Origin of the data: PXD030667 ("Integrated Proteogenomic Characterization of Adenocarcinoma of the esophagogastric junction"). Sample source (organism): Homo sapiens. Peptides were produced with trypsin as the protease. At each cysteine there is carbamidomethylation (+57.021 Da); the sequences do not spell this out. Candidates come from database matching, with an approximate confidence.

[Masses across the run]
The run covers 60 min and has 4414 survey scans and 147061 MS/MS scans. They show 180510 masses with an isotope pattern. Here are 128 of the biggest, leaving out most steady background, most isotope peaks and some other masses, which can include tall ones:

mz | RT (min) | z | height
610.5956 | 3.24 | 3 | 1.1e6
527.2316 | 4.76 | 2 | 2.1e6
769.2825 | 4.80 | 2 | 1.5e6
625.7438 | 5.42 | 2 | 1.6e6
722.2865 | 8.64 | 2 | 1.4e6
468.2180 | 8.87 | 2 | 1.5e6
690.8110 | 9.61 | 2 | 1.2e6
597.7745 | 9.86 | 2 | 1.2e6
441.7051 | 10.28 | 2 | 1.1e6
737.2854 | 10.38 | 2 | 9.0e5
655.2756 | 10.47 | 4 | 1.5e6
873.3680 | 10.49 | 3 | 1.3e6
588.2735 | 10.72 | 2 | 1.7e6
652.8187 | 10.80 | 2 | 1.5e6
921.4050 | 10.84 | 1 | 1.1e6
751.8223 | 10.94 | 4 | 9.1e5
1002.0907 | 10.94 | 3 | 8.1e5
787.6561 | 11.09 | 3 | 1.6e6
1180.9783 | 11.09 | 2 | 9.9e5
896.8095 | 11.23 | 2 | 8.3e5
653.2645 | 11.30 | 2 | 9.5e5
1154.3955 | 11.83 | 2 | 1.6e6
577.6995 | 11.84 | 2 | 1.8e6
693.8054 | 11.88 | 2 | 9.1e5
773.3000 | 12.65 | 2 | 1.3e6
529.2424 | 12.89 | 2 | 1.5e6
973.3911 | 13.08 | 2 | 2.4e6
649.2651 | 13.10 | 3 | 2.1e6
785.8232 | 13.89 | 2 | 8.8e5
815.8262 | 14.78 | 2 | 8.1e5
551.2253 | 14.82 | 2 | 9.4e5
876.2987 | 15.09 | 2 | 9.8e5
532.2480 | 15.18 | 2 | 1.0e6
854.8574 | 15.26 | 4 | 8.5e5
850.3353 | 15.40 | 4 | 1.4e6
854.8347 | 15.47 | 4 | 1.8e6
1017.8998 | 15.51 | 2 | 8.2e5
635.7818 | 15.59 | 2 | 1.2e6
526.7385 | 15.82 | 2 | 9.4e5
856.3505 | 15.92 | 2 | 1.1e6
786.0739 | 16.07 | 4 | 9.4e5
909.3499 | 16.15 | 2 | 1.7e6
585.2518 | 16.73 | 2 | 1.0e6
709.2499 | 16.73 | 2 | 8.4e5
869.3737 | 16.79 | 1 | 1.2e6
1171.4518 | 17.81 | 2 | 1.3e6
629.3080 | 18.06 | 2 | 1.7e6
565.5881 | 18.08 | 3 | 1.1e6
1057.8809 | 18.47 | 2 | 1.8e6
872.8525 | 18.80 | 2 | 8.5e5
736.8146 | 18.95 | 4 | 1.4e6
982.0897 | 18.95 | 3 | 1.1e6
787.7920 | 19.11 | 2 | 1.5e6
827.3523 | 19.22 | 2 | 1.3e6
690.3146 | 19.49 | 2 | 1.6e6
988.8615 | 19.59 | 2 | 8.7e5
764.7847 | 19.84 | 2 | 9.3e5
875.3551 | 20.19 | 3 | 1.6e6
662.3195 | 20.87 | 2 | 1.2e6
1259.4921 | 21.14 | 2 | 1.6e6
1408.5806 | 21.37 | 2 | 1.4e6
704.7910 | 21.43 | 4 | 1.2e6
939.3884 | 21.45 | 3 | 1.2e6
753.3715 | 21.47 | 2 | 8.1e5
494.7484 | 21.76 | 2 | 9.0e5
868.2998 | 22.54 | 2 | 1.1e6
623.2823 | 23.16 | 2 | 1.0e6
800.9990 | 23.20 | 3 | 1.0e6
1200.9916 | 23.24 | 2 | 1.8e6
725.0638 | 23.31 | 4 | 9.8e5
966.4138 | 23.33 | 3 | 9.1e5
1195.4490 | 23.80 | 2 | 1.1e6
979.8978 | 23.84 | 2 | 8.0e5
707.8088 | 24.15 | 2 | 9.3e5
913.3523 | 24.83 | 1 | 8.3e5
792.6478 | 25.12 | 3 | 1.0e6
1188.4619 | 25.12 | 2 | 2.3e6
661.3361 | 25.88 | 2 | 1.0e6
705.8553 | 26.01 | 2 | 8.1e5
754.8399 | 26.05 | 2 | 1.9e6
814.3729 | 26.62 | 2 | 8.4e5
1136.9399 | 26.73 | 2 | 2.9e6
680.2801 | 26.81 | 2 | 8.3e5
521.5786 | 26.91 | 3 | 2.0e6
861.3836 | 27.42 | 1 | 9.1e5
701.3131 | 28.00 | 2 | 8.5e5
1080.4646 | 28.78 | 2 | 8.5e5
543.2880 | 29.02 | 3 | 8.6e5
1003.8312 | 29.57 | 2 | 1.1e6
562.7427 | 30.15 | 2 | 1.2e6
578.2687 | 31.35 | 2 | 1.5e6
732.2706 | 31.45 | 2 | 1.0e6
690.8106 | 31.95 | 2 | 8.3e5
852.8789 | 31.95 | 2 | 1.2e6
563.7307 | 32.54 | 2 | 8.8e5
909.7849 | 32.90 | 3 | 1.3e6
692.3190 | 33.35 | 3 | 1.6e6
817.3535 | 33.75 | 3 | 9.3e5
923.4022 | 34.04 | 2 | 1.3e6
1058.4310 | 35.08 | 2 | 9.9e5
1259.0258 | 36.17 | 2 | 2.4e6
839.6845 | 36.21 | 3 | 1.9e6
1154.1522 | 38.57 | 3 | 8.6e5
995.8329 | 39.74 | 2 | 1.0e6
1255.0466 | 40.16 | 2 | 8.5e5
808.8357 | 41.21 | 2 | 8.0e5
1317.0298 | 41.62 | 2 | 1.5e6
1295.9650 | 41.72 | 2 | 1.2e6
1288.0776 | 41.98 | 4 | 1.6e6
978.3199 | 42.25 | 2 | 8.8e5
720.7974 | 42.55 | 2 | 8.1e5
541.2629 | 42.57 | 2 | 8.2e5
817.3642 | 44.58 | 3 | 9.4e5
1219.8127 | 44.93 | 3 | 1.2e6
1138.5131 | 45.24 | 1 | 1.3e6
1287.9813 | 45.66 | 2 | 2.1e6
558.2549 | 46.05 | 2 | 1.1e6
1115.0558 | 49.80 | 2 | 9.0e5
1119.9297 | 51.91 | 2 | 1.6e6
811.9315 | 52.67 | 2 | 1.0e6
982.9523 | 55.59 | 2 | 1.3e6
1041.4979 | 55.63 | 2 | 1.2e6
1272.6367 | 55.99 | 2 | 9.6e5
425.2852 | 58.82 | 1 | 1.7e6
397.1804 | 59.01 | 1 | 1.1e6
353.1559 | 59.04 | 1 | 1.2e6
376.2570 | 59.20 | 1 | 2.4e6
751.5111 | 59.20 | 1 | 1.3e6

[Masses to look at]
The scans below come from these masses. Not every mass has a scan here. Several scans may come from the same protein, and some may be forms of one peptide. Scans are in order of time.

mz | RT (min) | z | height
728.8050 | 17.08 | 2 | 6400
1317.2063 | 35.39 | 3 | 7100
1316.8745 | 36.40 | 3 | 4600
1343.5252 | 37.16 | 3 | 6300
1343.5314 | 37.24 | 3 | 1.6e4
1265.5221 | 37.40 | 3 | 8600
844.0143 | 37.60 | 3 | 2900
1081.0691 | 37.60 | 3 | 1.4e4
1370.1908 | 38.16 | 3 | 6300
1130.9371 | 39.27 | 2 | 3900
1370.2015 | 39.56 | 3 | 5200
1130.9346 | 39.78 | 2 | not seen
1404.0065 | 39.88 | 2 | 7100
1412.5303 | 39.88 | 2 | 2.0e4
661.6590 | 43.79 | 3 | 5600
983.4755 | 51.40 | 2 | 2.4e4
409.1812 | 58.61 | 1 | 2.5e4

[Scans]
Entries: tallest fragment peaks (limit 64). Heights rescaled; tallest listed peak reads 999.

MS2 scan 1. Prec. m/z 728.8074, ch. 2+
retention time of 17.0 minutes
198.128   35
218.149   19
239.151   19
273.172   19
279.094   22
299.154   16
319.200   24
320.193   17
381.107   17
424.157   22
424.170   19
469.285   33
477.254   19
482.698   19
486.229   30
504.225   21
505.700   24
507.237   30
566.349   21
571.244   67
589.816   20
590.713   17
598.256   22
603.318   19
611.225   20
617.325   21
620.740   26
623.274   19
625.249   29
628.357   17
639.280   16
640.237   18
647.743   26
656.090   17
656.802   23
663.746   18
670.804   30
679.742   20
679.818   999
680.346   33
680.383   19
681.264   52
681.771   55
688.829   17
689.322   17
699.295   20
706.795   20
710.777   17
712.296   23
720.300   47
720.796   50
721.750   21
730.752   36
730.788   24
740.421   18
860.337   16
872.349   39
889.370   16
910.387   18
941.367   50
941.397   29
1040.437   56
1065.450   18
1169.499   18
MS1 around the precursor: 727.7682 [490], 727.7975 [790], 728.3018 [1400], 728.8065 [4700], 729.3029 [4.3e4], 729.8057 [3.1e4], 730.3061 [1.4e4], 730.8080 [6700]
Annotated peaks: 218.149: y2 +AK; 319.200: y3 +T; 872.349: b7; 623.274: y11-H3PO4++; 663.746: y11-NH3++; 941.367: b8-H3PO4; 1040.437: b9-H3PO4; 571.244: b10-H3PO4++; 611.225: b10-H2O++; 679.818: p-H3PO4++; 720.300: p-NH3++; 720.796: p-NH3++ iso1
Assignment: LPCRDDDS[+79.9663]VTAK
P(correct): 90%
From: ARF GTPase-activating protein GIT2 (GIT2, Q14161)

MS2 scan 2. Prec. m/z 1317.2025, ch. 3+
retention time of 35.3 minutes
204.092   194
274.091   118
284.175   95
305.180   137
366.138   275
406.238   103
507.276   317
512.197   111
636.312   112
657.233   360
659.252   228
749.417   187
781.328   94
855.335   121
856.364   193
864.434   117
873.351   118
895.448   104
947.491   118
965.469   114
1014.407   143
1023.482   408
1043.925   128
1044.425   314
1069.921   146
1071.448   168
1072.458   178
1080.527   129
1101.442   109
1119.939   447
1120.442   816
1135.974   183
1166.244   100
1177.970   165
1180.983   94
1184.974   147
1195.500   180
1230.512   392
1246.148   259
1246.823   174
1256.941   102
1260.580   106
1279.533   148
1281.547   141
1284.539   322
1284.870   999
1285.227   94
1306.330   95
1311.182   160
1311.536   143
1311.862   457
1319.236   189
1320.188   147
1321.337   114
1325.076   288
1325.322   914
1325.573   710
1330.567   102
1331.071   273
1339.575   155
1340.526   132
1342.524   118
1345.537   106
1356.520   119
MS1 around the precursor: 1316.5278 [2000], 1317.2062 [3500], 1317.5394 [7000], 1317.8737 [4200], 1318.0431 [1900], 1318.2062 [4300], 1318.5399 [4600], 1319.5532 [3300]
Annotated peaks: 305.180: y3 +ASK; 507.276: y5 +TT; 636.312: y6 +E; 749.417: y7 +L; 864.434: y8 +D; 965.469: y9 +T; 1119.939: y20++; 1023.482: b9; 1135.974: b20-NH3++; 1311.182: p-NH3+++; 1120.442: y20++ iso1
Assignment: TINNQHSVESQDNDQPDYDSVAS[+79.9663]DEDTDLETTASK with an M+1 precursor
P(correct): 25%
Other candidates: TINNQHSVESQDN[+0.9840]DQPDY[+79.9663]DSVASDEDTDLETTASK 10%; TINNQHSVESQDNDQPDYDS[+79.9663]VASDEDTDLETTASK with an M+1 precursor 10%; TINNQHSVESQDNDQPDY[+79.9663]DSVASDEDTDLETTASK with an M+1 precursor 5%; another sequence or form 50%
From: ARF GTPase-activating protein GIT2 (GIT2, Q14161), if the peptide is right

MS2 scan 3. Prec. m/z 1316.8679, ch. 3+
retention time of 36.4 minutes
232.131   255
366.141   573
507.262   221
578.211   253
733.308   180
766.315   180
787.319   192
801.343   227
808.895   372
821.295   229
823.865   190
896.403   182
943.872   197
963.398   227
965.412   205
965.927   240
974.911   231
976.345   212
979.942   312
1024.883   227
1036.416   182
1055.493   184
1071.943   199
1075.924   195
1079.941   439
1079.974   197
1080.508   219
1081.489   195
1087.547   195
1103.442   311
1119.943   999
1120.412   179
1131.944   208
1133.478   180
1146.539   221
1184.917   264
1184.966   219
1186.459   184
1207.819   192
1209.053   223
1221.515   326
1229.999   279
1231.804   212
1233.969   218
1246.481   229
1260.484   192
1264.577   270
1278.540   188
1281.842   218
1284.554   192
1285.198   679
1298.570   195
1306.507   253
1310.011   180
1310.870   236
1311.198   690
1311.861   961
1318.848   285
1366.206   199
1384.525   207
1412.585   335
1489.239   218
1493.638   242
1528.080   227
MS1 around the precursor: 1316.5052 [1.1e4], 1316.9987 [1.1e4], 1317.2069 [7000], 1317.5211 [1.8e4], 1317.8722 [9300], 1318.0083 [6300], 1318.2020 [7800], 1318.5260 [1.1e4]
Annotated peaks: 1080.508: y10; 1079.974: y20++; 1103.442: b9; 1233.969: b21++; 733.308: y14-NH3++; 965.412: y18-NH3++; 1131.944: b19-H2O++; 1260.484: b22-H2O++; 1310.870: p-H2O+++; 1311.198: p-NH3+++
Assignment: T[+79.9663]INNQHSVESQDNDQPDYDSVASDEDTDLETTASK
P(correct): 20%
Other candidates: TINNQHS[+79.9663]VESQDNDQPDYDSVASDEDTDLETTASK 20%; TINNQHSVESQDNDQPDYDSVAS[+79.9663]DEDTDLETTASK 10%; TINNQHSVESQDNDQPDY[+79.9663]DSVASDEDTDLETTASK 5%; another sequence or form 45%
Localization is not certain.
From: ARF GTPase-activating protein GIT2 (GIT2, Q14161), if the peptide is right

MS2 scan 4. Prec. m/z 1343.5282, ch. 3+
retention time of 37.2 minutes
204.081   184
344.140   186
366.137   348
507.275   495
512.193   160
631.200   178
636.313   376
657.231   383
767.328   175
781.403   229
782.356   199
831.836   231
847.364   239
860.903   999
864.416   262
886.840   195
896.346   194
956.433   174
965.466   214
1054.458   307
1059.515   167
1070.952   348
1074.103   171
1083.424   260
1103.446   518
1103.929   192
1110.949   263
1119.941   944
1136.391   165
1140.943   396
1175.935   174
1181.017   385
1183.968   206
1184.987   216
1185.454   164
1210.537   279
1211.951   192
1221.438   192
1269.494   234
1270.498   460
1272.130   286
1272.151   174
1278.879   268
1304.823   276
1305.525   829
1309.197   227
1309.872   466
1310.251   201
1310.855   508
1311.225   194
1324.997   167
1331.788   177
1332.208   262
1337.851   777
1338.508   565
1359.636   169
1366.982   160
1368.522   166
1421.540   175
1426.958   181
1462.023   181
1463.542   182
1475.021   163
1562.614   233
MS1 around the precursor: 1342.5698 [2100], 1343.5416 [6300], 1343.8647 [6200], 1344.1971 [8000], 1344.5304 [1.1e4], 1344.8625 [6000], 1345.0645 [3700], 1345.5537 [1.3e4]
Annotated peaks: 507.275: y5; 636.313: y6 +E; 864.416: y8 +DL; 965.466: y9 +T; 1562.614: y14; 1119.941: y20++; 1183.968: y21++ +Q; 1463.542: y26++; 1272.151: y33+++; 1103.446: b9; 831.836: b14++; 1083.424: b18++; 1140.943: b19++ +D; 1269.494: b22++ +SVA; 1475.021: b25++ +S[+79.9663]DE; 782.356: y15-H3PO4++; 1070.952: y20-H3PO4++; 1110.949: y20-H2O++; 886.840: b15-H2O++; 1175.935: b20-NH3++; 1184.987: b21-H3PO4++; 1310.855: p-H3PO4+++; 1337.851: p-NH3+++
Assignment: TINNQHS[+79.9663]VESQDNDQPDYDSVAS[+79.9663]DEDTDLETTASK
P(correct): 45%
Other candidates: T[+79.9663]INNQHSVESQDNDQPDYDSVAS[+79.9663]DEDTDLETTASK 35%; another sequence or form 20%
Localization is not certain.
From: ARF GTPase-activating protein GIT2 (GIT2, Q14161), if the peptide is right

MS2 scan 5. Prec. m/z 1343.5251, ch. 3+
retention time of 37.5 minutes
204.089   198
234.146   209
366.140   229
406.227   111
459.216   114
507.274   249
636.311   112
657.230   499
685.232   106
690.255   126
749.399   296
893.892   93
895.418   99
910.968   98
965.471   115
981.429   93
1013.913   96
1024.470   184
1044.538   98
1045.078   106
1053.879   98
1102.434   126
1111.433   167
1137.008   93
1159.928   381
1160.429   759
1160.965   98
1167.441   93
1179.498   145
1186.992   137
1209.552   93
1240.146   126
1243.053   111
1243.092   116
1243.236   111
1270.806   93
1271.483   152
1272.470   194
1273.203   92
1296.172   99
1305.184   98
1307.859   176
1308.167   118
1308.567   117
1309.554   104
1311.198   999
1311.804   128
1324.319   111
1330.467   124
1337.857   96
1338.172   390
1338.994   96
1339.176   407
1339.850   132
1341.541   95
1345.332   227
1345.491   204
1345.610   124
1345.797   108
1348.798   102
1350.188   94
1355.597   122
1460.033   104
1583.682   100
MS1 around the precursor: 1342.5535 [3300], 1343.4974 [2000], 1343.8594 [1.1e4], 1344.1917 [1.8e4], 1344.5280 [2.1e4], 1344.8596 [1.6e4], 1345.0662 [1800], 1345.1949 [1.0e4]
Annotated peaks: 234.146: y2 +SK; 406.227: y4 +TA; 507.274: y5 +T; 636.311: y6 +E; 749.399: y7 +L; 965.471: y9 +TD; 1209.552: y11 +ED; 1053.879: y18++; 1159.928: y20++ +PD; 1460.033: y25++; 1272.470: y22-H2O++; 1337.857: p-NH3+++; 1160.429: y20++ iso1
Assignment: TINNQHSVESQDNDQPDYDS[+79.9663]VAS[+79.9663]DEDTDLETTASK
P(correct): 20%
Other candidates: T[+79.9663]INNQHS[+79.9663]VESQDNDQPDYDSVASDEDTDLETTASK 10%; TINNQHS[+79.9663]VESQDNDQPDYDSVAS[+79.9663]DEDTDLETTASK 10%; TINNQHS[+79.9663]VES[+79.9663]QDNDQPDYDSVASDEDTDLETTASK 10%; another sequence or form 50%
Localization is not certain.
From: ARF GTPase-activating protein GIT2 (GIT2, Q14161), if the peptide is right

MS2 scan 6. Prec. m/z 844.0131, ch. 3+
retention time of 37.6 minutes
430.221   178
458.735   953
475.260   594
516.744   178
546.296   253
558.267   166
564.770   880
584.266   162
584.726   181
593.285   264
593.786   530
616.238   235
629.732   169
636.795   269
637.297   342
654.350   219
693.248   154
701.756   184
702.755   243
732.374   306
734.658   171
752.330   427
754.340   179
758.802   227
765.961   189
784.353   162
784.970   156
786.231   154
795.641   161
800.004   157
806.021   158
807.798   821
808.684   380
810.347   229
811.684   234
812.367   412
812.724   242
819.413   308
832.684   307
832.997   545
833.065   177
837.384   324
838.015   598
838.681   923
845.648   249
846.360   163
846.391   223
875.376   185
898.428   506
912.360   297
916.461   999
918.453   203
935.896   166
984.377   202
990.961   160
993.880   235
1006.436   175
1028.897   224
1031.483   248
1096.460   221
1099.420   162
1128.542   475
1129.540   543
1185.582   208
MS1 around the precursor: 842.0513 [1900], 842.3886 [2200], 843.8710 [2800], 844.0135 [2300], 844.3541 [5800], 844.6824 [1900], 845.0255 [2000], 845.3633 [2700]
Annotated peaks: 475.260: y4; 546.296: y5 +A; 732.374: y6 +W; 819.413: y7 +S; 916.461: y8 +P; 458.735: y8++; 1031.483: y9 +D; 1128.542: y10 +P; 564.770: y10++; 593.285: y11++ +G; 636.795: y12++ +S; 752.330: b6; 912.360: b7 +C; 629.732: b10++ +ADC; 701.756: b12++ +SG; 807.798: b14++ +PD; 654.350: b6-H3PO4; 693.248: b12-NH3++; 758.802: b14-H3PO4++; 984.377: b17-NH3++; 838.015: p-H2O+++; 637.297: y12++ iso1; 1129.540: y10 iso1
Assignment: LRSS[+79.9663]EVCADCSGPDPSWASVNR
P(correct): 60%
Other candidates: LRS[+79.9663]SEVCADCSGPDPSWASVNR 40%
Localization is not certain.
From: ARF GTPase-activating protein GIT2 (GIT2, Q14161)

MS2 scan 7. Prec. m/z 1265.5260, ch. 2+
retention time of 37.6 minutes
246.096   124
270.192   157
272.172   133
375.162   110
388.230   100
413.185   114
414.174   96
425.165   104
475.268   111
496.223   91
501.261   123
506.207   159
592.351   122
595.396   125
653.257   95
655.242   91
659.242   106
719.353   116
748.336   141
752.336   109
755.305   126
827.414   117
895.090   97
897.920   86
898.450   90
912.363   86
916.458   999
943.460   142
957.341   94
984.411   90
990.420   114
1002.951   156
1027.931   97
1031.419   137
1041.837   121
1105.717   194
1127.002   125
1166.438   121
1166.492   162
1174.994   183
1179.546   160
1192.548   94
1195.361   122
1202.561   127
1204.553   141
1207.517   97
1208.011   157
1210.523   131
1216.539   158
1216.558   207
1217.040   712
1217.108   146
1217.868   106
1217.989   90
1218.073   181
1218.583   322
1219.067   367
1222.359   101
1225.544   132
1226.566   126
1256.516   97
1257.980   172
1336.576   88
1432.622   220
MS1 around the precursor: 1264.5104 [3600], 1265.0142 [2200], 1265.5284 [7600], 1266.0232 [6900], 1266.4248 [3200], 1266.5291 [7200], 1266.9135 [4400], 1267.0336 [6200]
Annotated peaks: 388.230: y3 +VNR; 475.268: y4 +S; 916.458: y8; 1432.622: y13; 270.192: b2 +LR; 653.257: b5 +S[+79.9663]SE; 752.336: b6 +V; 912.363: b7 +C; 898.450: y8-H2O; 506.207: b4-H2O; 1216.539: p-H3PO4++; 1256.516: p-H2O++
Assignment: LRS[+79.9663]SEVCADCSGPDPSWASVNR
P(correct): 55%
Other candidates: LRSS[+79.9663]EVCADCSGPDPSWASVNR 35%
Localization is not certain.
From: ARF GTPase-activating protein GIT2 (GIT2, Q14161)

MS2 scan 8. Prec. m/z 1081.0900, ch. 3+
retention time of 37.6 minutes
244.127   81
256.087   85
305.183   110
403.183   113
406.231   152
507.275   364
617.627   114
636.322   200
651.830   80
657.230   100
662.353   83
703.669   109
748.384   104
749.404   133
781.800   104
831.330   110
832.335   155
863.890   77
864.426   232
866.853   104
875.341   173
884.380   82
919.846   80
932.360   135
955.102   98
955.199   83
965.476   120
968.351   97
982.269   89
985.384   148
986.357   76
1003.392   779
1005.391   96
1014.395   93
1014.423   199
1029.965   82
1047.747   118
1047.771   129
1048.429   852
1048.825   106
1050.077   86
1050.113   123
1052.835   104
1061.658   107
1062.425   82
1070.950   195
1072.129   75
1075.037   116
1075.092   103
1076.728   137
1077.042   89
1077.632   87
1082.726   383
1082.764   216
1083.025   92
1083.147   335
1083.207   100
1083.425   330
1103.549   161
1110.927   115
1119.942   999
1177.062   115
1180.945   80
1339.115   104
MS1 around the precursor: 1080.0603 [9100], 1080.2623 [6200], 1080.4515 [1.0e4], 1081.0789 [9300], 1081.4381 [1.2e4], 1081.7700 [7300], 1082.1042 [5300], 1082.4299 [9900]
Annotated peaks: 305.183: y3 +ASK; 406.231: y4 +T; 507.275: y5 +T; 636.322: y6 +E; 749.404: y7 +L; 864.426: y8 +D; 965.476: y9 +T; 932.360: y17++; 1119.942: y20++ +PDY; 403.183: b4; 875.341: b8; 1003.392: b9 +Q; 1005.391: y18-NH3++; 1062.425: y19-H2O++; 1070.950: y20-H3PO4++; 1110.927: y20-H2O++; 985.384: b9-H2O; 986.357: b9-NH3; 1083.425: b10-NH3; 1048.429: p-H3PO4+++; 1075.092: p-H2O+++
Assignment: SVESQDNDQPDYDS[+79.9663]VASDEDTDLETTASK
P(correct): 65%
Other candidates: SVESQDNDQPDYDSVAS[+79.9663]DEDTDLETTASK 20%
Localization is not certain.
From: ARF GTPase-activating protein GIT2 (GIT2, Q14161)

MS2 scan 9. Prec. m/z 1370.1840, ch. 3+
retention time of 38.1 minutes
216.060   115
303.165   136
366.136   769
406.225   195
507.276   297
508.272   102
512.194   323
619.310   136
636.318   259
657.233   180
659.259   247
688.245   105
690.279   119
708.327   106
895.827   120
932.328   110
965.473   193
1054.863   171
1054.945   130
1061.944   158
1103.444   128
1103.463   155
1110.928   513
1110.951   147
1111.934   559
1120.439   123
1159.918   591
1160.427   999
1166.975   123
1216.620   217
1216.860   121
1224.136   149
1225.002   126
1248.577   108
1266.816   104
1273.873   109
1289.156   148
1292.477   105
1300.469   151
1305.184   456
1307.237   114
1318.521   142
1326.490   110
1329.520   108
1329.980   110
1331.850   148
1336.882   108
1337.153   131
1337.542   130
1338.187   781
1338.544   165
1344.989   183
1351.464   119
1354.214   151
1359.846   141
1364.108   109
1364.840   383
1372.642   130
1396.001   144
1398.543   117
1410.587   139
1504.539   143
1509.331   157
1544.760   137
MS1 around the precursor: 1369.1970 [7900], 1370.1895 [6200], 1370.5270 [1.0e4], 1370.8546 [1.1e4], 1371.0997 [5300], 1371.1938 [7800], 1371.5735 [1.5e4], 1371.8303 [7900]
Annotated peaks: 406.225: y4; 507.276: y5 +T; 636.318: y6 +E; 965.473: y9 +TDL; 1159.918: y20++; 1396.001: y24++; 708.327: b6; 1103.444: b9 +S[+79.9663]VE; 1318.521: b11 +SQ; 1110.928: y20-H3PO4++; 1329.980: y23-NH3++; 1300.469: b22-H2O++; 1337.542: p-H3PO4+++; 1160.427: y20++ iso1
Assignment: TINNQHS[+79.9663]VESQDNDQPDYDS[+79.9663]VAS[+79.9663]DEDTDLETTASK
P(correct): 35%
Other candidates: TINNQHS[+79.9663]VESQDNDQPDY[+79.9663]DS[+79.9663]VASDEDTDLETTASK 5%; TINNQHS[+79.9663]VESQDNDQPDY[+79.9663]DSVAS[+79.9663]DEDTDLETTASK 5%; T[+79.9663]INNQHSVESQDNDQPDYDS[+79.9663]VAS[+79.9663]DEDTDLETTASK 5%; another sequence or form 50%
Localization is not certain.
From: ARF GTPase-activating protein GIT2 (GIT2, Q14161), if the peptide is right

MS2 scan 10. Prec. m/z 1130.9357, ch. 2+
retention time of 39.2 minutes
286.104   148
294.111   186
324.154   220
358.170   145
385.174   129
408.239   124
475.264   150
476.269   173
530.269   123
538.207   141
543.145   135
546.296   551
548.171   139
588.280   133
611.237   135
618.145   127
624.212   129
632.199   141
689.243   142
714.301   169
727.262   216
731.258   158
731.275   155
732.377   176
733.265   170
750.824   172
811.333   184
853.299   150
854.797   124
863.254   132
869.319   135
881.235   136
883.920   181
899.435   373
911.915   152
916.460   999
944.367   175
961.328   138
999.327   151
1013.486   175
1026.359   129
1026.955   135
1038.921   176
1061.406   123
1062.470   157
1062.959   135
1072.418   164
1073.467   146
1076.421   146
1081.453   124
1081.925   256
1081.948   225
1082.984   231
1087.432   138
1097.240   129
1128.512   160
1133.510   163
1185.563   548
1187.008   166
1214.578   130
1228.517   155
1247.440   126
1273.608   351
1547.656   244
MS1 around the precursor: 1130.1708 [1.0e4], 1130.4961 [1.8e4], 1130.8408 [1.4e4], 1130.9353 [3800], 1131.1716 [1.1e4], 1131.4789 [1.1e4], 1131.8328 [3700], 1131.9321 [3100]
Annotated peaks: 475.264: y4; 546.296: y5 +A; 732.377: y6 +W; 916.460: y8 +PS; 1185.563: y11 +GPD; 1547.656: y14 +DCS; 899.435: y8-NH3; 1013.486: y9-H2O; 1038.921: y19-NH3++; 286.104: b3-H3PO4; 385.174: b4-H3PO4; 731.258: b7-H3PO4; 1247.440: b12-H3PO4; 1081.948: p-H3PO4++
Assignment: S[+79.9663]SEVCADCSGPDPSWASVNR
P(correct): 70%
Other candidates: SS[+79.9663]EVCADCSGPDPSWASVNR 15%
Localization is not certain.
From: ARF GTPase-activating protein GIT2 (GIT2, Q14161)

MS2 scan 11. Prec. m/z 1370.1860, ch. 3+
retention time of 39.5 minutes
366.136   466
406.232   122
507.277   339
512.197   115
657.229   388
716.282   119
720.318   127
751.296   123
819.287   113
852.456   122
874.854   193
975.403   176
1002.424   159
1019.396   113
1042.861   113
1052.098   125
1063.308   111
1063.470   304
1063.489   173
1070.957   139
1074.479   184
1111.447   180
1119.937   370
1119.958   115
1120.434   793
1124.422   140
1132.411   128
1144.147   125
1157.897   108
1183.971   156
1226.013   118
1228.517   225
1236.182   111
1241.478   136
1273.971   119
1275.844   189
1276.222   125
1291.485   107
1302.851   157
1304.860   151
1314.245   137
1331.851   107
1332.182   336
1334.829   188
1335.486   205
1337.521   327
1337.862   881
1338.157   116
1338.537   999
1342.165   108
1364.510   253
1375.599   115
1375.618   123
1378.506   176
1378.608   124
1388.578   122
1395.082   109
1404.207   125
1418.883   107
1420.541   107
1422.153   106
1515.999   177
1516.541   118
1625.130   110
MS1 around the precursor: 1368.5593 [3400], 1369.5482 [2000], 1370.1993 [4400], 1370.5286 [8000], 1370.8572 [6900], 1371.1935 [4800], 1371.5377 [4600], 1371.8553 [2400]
Annotated peaks: 406.232: y4; 507.277: y5 +T; 874.854: y16++; 1119.937: y20++; 1183.971: y21++ +Q; 1241.478: y22++ +D; 1273.971: b21++; 1070.957: y20-H3PO4++; 1111.447: y20-NH3++; 1337.521: p-H3PO4+++; 1364.510: p-NH3+++; 1120.434: y20++ iso1; 1337.862: p-H3PO4+++ iso1
Assignment: T[+79.9663]INNQHS[+79.9663]VESQDNDQPDYDSVASDEDT[+79.9663]DLETTASK
P(correct): 10%
Other candidates: T[+79.9663]INNQHS[+79.9663]VESQDNDQPDYDSVAS[+79.9663]DEDTDLETTASK 10%; T[+79.9663]INNQHSVES[+79.9663]QDNDQPDYDSVASDEDT[+79.9663]DLETTASK 10%; T[+79.9663]INNQHSVES[+79.9663]QDNDQPDYDSVAS[+79.9663]DEDTDLETTASK 5%; another sequence or form 65%
Localization is not certain.
From: ARF GTPase-activating protein GIT2 (GIT2, Q14161), if the peptide is right

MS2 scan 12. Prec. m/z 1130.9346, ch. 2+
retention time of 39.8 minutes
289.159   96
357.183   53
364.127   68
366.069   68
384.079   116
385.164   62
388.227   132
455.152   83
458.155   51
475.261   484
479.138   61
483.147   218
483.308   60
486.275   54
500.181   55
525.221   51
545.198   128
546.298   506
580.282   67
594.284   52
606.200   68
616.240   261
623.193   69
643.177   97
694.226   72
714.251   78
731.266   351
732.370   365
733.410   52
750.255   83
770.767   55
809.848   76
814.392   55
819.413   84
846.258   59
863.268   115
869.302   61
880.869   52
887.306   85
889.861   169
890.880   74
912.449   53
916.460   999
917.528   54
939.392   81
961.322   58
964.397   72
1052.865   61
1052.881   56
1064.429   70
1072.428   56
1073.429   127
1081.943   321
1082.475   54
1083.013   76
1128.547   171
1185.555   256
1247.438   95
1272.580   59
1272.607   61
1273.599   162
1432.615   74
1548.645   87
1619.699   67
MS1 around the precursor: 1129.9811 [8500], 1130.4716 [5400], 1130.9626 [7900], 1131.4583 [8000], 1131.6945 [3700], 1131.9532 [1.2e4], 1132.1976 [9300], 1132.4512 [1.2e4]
Annotated peaks: 289.159: y2 +NR; 388.227: y3 +V; 475.261: y4 +S; 546.298: y5 +A; 732.370: y6 +W; 819.413: y7 +S; 916.460: y8 +P; 1128.547: y10 +PD; 1185.555: y11 +G; 1272.607: y12 +S; 1432.615: y13 +C; 809.848: y15++ +AD; 889.861: y16++ +C; 939.392: y17++ +V; 384.079: b3 +S[+79.9663]SE; 483.147: b4 +V; 643.177: b5 +C; 880.869: y16-H2O++; 366.069: b3-H2O; 385.164: b4-H3PO4; 545.198: b5-H3PO4; 616.240: b6-H3PO4; 731.266: b7-H3PO4; 1247.438: b12-H3PO4; 455.152: a4; 1081.943: p-H3PO4++
Assignment: S[+79.9663]SEVCADCSGPDPSWASVNR
P(correct): 60%
Other candidates: SS[+79.9663]EVCADCSGPDPSWASVNR 35%
Localization is not certain.
From: ARF GTPase-activating protein GIT2 (GIT2, Q14161)

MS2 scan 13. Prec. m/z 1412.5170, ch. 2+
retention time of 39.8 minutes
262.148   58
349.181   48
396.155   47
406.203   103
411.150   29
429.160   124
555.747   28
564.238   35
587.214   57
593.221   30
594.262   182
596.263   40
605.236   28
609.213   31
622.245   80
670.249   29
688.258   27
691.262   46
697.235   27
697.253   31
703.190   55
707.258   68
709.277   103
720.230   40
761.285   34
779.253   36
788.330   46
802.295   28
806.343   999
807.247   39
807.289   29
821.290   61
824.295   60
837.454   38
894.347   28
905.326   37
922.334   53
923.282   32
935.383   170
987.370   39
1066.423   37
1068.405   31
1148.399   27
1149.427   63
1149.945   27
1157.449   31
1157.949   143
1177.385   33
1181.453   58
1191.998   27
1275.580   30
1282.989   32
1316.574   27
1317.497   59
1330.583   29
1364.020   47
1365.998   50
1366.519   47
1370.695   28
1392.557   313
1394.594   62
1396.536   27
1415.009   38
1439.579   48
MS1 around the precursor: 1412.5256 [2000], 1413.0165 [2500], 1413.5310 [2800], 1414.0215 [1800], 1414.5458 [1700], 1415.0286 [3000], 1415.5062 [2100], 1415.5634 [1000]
Annotated peaks: 262.148: y2 +SR; 349.181: y3 +S; 406.203: y4 +G; 594.262: y6 +GM; 806.343: y8 +PD; 935.383: y9 +E; 1066.423: y10 +M; 1181.453: y11 +D; 1392.557: y13 +PN; 1157.449: y21++; 788.330: y8-H2O; 688.258: y13-NH3++; 720.230: b6-NH3; 807.247: b7-NH3; 429.160: int(PESD); 587.214: int(PNDME)
Assignment: QNST[+79.9663]PESDYDNTPNDMEPDGMGSSR
P(correct): 50%
Other candidates: QNS[+79.9663]TPESDYDNTPNDMEPDGMGSSR 30%; another sequence or form 20%
Localization is not certain.
From: ARF GTPase-activating protein GIT2 (GIT2, Q14161)

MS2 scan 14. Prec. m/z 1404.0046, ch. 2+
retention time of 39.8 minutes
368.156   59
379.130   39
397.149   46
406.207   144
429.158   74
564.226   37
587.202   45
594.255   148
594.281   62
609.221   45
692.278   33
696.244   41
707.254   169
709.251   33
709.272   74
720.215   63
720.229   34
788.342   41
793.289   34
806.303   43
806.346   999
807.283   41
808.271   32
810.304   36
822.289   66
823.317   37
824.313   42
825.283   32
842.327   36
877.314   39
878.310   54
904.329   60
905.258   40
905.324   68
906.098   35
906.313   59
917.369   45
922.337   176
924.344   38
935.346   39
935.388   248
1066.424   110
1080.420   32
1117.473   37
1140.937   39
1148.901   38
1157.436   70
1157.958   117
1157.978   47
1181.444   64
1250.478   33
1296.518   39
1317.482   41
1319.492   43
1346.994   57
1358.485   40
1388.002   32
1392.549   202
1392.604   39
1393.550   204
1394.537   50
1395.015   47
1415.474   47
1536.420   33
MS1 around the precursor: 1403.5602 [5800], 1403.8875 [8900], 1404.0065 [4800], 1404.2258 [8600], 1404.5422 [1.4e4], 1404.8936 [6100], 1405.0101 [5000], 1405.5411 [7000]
Annotated peaks: 406.207: y4; 594.255: y6 +GM; 806.346: y8 +PD; 935.388: y9 +E; 1066.424: y10 +M; 1181.444: y11 +D; 1392.549: y13 +PN; 1157.436: y21++; 720.229: b6; 1415.474: b12; 692.278: y7-NH3; 788.342: y8-H2O; 917.369: y9-H2O; 709.272: b7-H3PO4; 824.313: b8-H3PO4; 905.258: b8-NH3; 1317.482: b12-H3PO4; 1395.015: p-H2O++; 429.158: int(PESD); 707.254: int(PESDYD); 1393.550: y13 iso1
Assignment: [-17.0265]-QNST[+79.9663]PESDYDNTPNDMEPDGMGSSR
P(correct): 50%
Other candidates: [-17.0265]-QNS[+79.9663]TPESDYDNTPNDMEPDGMGSSR 20%; [-17.0265]-QNSTPES[+79.9663]DYDNTPNDMEPDGMGSSR 10%; [-17.0265]-QNSTPESDYDNT[+79.9663]PNDMEPDGMGSSR 10%
Localization is not certain.
From: ARF GTPase-activating protein GIT2 (GIT2, Q14161)

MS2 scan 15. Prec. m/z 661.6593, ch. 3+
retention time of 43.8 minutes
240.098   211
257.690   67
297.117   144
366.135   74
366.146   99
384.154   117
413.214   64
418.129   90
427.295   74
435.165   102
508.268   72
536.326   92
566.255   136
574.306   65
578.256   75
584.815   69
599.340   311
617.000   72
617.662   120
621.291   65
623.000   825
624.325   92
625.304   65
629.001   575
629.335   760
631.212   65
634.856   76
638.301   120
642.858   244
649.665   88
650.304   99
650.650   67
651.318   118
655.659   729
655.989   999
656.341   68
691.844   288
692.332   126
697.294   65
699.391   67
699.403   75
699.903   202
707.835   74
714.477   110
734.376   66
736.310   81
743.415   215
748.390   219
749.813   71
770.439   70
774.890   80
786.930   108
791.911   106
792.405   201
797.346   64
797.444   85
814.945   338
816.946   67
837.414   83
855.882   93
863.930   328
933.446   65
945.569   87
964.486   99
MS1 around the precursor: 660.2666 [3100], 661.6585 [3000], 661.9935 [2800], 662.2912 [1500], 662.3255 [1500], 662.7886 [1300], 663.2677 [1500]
Annotated peaks: 714.477: y6; 536.326: y9++ +KDN; 691.844: y12++ +SGS[+79.9663]; 748.390: y13++ +L; 791.911: y14++ +S; 863.930: y16++ +GS; 599.340: y11-H3PO4++; 642.858: y12-H3PO4++; 699.403: y13-H3PO4++; 814.945: y16-H3PO4++; 240.098: b2-NH3; 297.117: b3-NH3; 384.154: b4-NH3; 797.346: b15-NH3++; 629.001: p-H3PO4+++; 655.659: p-H2O+++; 655.989: p-NH3+++; 629.335: p-H3PO4+++ iso1; 792.405: y14++ iso1
Assignment: QQGSSLSGS[+79.9663]KDNVELILK
P(correct): 65%
Other candidates: QQGSSLS[+79.9663]GSKDNVELILK 20%
Localization is not certain.
From: ARF GTPase-activating protein GIT2 (GIT2, Q14161)

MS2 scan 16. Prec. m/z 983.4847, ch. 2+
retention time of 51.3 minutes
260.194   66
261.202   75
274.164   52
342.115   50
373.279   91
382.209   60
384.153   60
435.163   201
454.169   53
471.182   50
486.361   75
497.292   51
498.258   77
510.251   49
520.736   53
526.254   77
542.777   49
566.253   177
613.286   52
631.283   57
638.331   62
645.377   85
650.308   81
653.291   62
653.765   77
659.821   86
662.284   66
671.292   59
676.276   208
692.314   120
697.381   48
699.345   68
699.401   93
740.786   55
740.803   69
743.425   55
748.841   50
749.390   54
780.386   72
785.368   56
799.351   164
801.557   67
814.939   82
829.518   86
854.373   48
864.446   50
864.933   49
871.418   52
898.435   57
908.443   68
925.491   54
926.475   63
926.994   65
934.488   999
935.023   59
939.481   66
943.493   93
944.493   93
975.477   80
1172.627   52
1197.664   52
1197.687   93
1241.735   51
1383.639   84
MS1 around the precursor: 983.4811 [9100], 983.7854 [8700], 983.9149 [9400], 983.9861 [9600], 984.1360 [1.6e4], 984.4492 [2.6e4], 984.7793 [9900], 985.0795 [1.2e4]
Annotated peaks: 260.194: y2 +LK; 373.279: y3 +I; 486.361: y4 +L; 384.153: b4; 471.182: b5 +S; 671.292: b7 +LS; 676.276: b13++; 740.803: b14++ +E; 1197.687: y11-H3PO4; 699.401: y13-H3PO4++; 814.939: y16-H3PO4++; 566.253: b6-H2O; 653.291: b7-H2O; 520.736: b11-H3PO4++; 934.488: p-H3PO4++
Assignment: [-17.0265]-QQGSSLSGS[+79.9663]KDNVELILK
P(correct): 80%
Other candidates: [-17.0265]-QQGSSLS[+79.9663]GSKDNVELILK 15%
Localization is not certain.
From: ARF GTPase-activating protein GIT2 (GIT2, Q14161)

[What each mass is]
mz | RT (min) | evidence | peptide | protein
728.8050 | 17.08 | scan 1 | LPCRDDDS[+79.9663]VTAK | GIT2
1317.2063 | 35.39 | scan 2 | TINNQHSVESQDNDQPDYDSVAS[+79.9663]DEDTDLETTASK with an M+1 precursor (only a guess) | GIT2, if the peptide is right
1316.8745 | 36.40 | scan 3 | T[+79.9663]INNQHSVESQDNDQPDYDSVASDEDTDLETTASK (only a guess) | GIT2, if the peptide is right
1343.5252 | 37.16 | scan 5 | TINNQHSVESQDNDQPDYDS[+79.9663]VAS[+79.9663]DEDTDLETTASK (only a guess) | GIT2, if the peptide is right
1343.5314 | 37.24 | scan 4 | TINNQHS[+79.9663]VESQDNDQPDYDSVAS[+79.9663]DEDTDLETTASK (only a guess) | GIT2, if the peptide is right
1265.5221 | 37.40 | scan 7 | LRS[+79.9663]SEVCADCSGPDPSWASVNR (site uncertain) | GIT2
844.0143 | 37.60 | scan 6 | LRSS[+79.9663]EVCADCSGPDPSWASVNR (site uncertain) | GIT2
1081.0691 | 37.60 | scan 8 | SVESQDNDQPDYDS[+79.9663]VASDEDTDLETTASK (site uncertain) | GIT2
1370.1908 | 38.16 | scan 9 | TINNQHS[+79.9663]VESQDNDQPDYDS[+79.9663]VAS[+79.9663]DEDTDLETTASK (only a guess) | GIT2, if the peptide is right
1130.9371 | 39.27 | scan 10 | S[+79.9663]SEVCADCSGPDPSWASVNR (site uncertain) | GIT2
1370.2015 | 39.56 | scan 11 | T[+79.9663]INNQHS[+79.9663]VESQDNDQPDYDSVASDEDT[+79.9663]DLETTASK (only a guess) | GIT2, if the peptide is right
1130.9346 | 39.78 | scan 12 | S[+79.9663]SEVCADCSGPDPSWASVNR (site uncertain) | GIT2
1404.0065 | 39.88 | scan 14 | [-17.0265]-QNST[+79.9663]PESDYDNTPNDMEPDGMGSSR (site uncertain) | GIT2
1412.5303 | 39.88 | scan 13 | QNST[+79.9663]PESDYDNTPNDMEPDGMGSSR (site uncertain) | GIT2
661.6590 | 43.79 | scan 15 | QQGSSLSGS[+79.9663]KDNVELILK (site uncertain) | GIT2
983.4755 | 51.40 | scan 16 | [-17.0265]-QQGSSLSGS[+79.9663]KDNVELILK (site uncertain) | GIT2
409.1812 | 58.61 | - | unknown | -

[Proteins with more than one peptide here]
- Scans 1, 6, 7, 8, 10, 12, 13, 14, 15 and 16: 6 peptides of ARF GTPase-activating protein GIT2 (GIT2, Q14161). These scans cover residues 5-26, 120-131, 357-374, 381-409 and 584-608 of its 759 residues. Scans 2, 3, 4, 5, 9 and 11 may belong here too.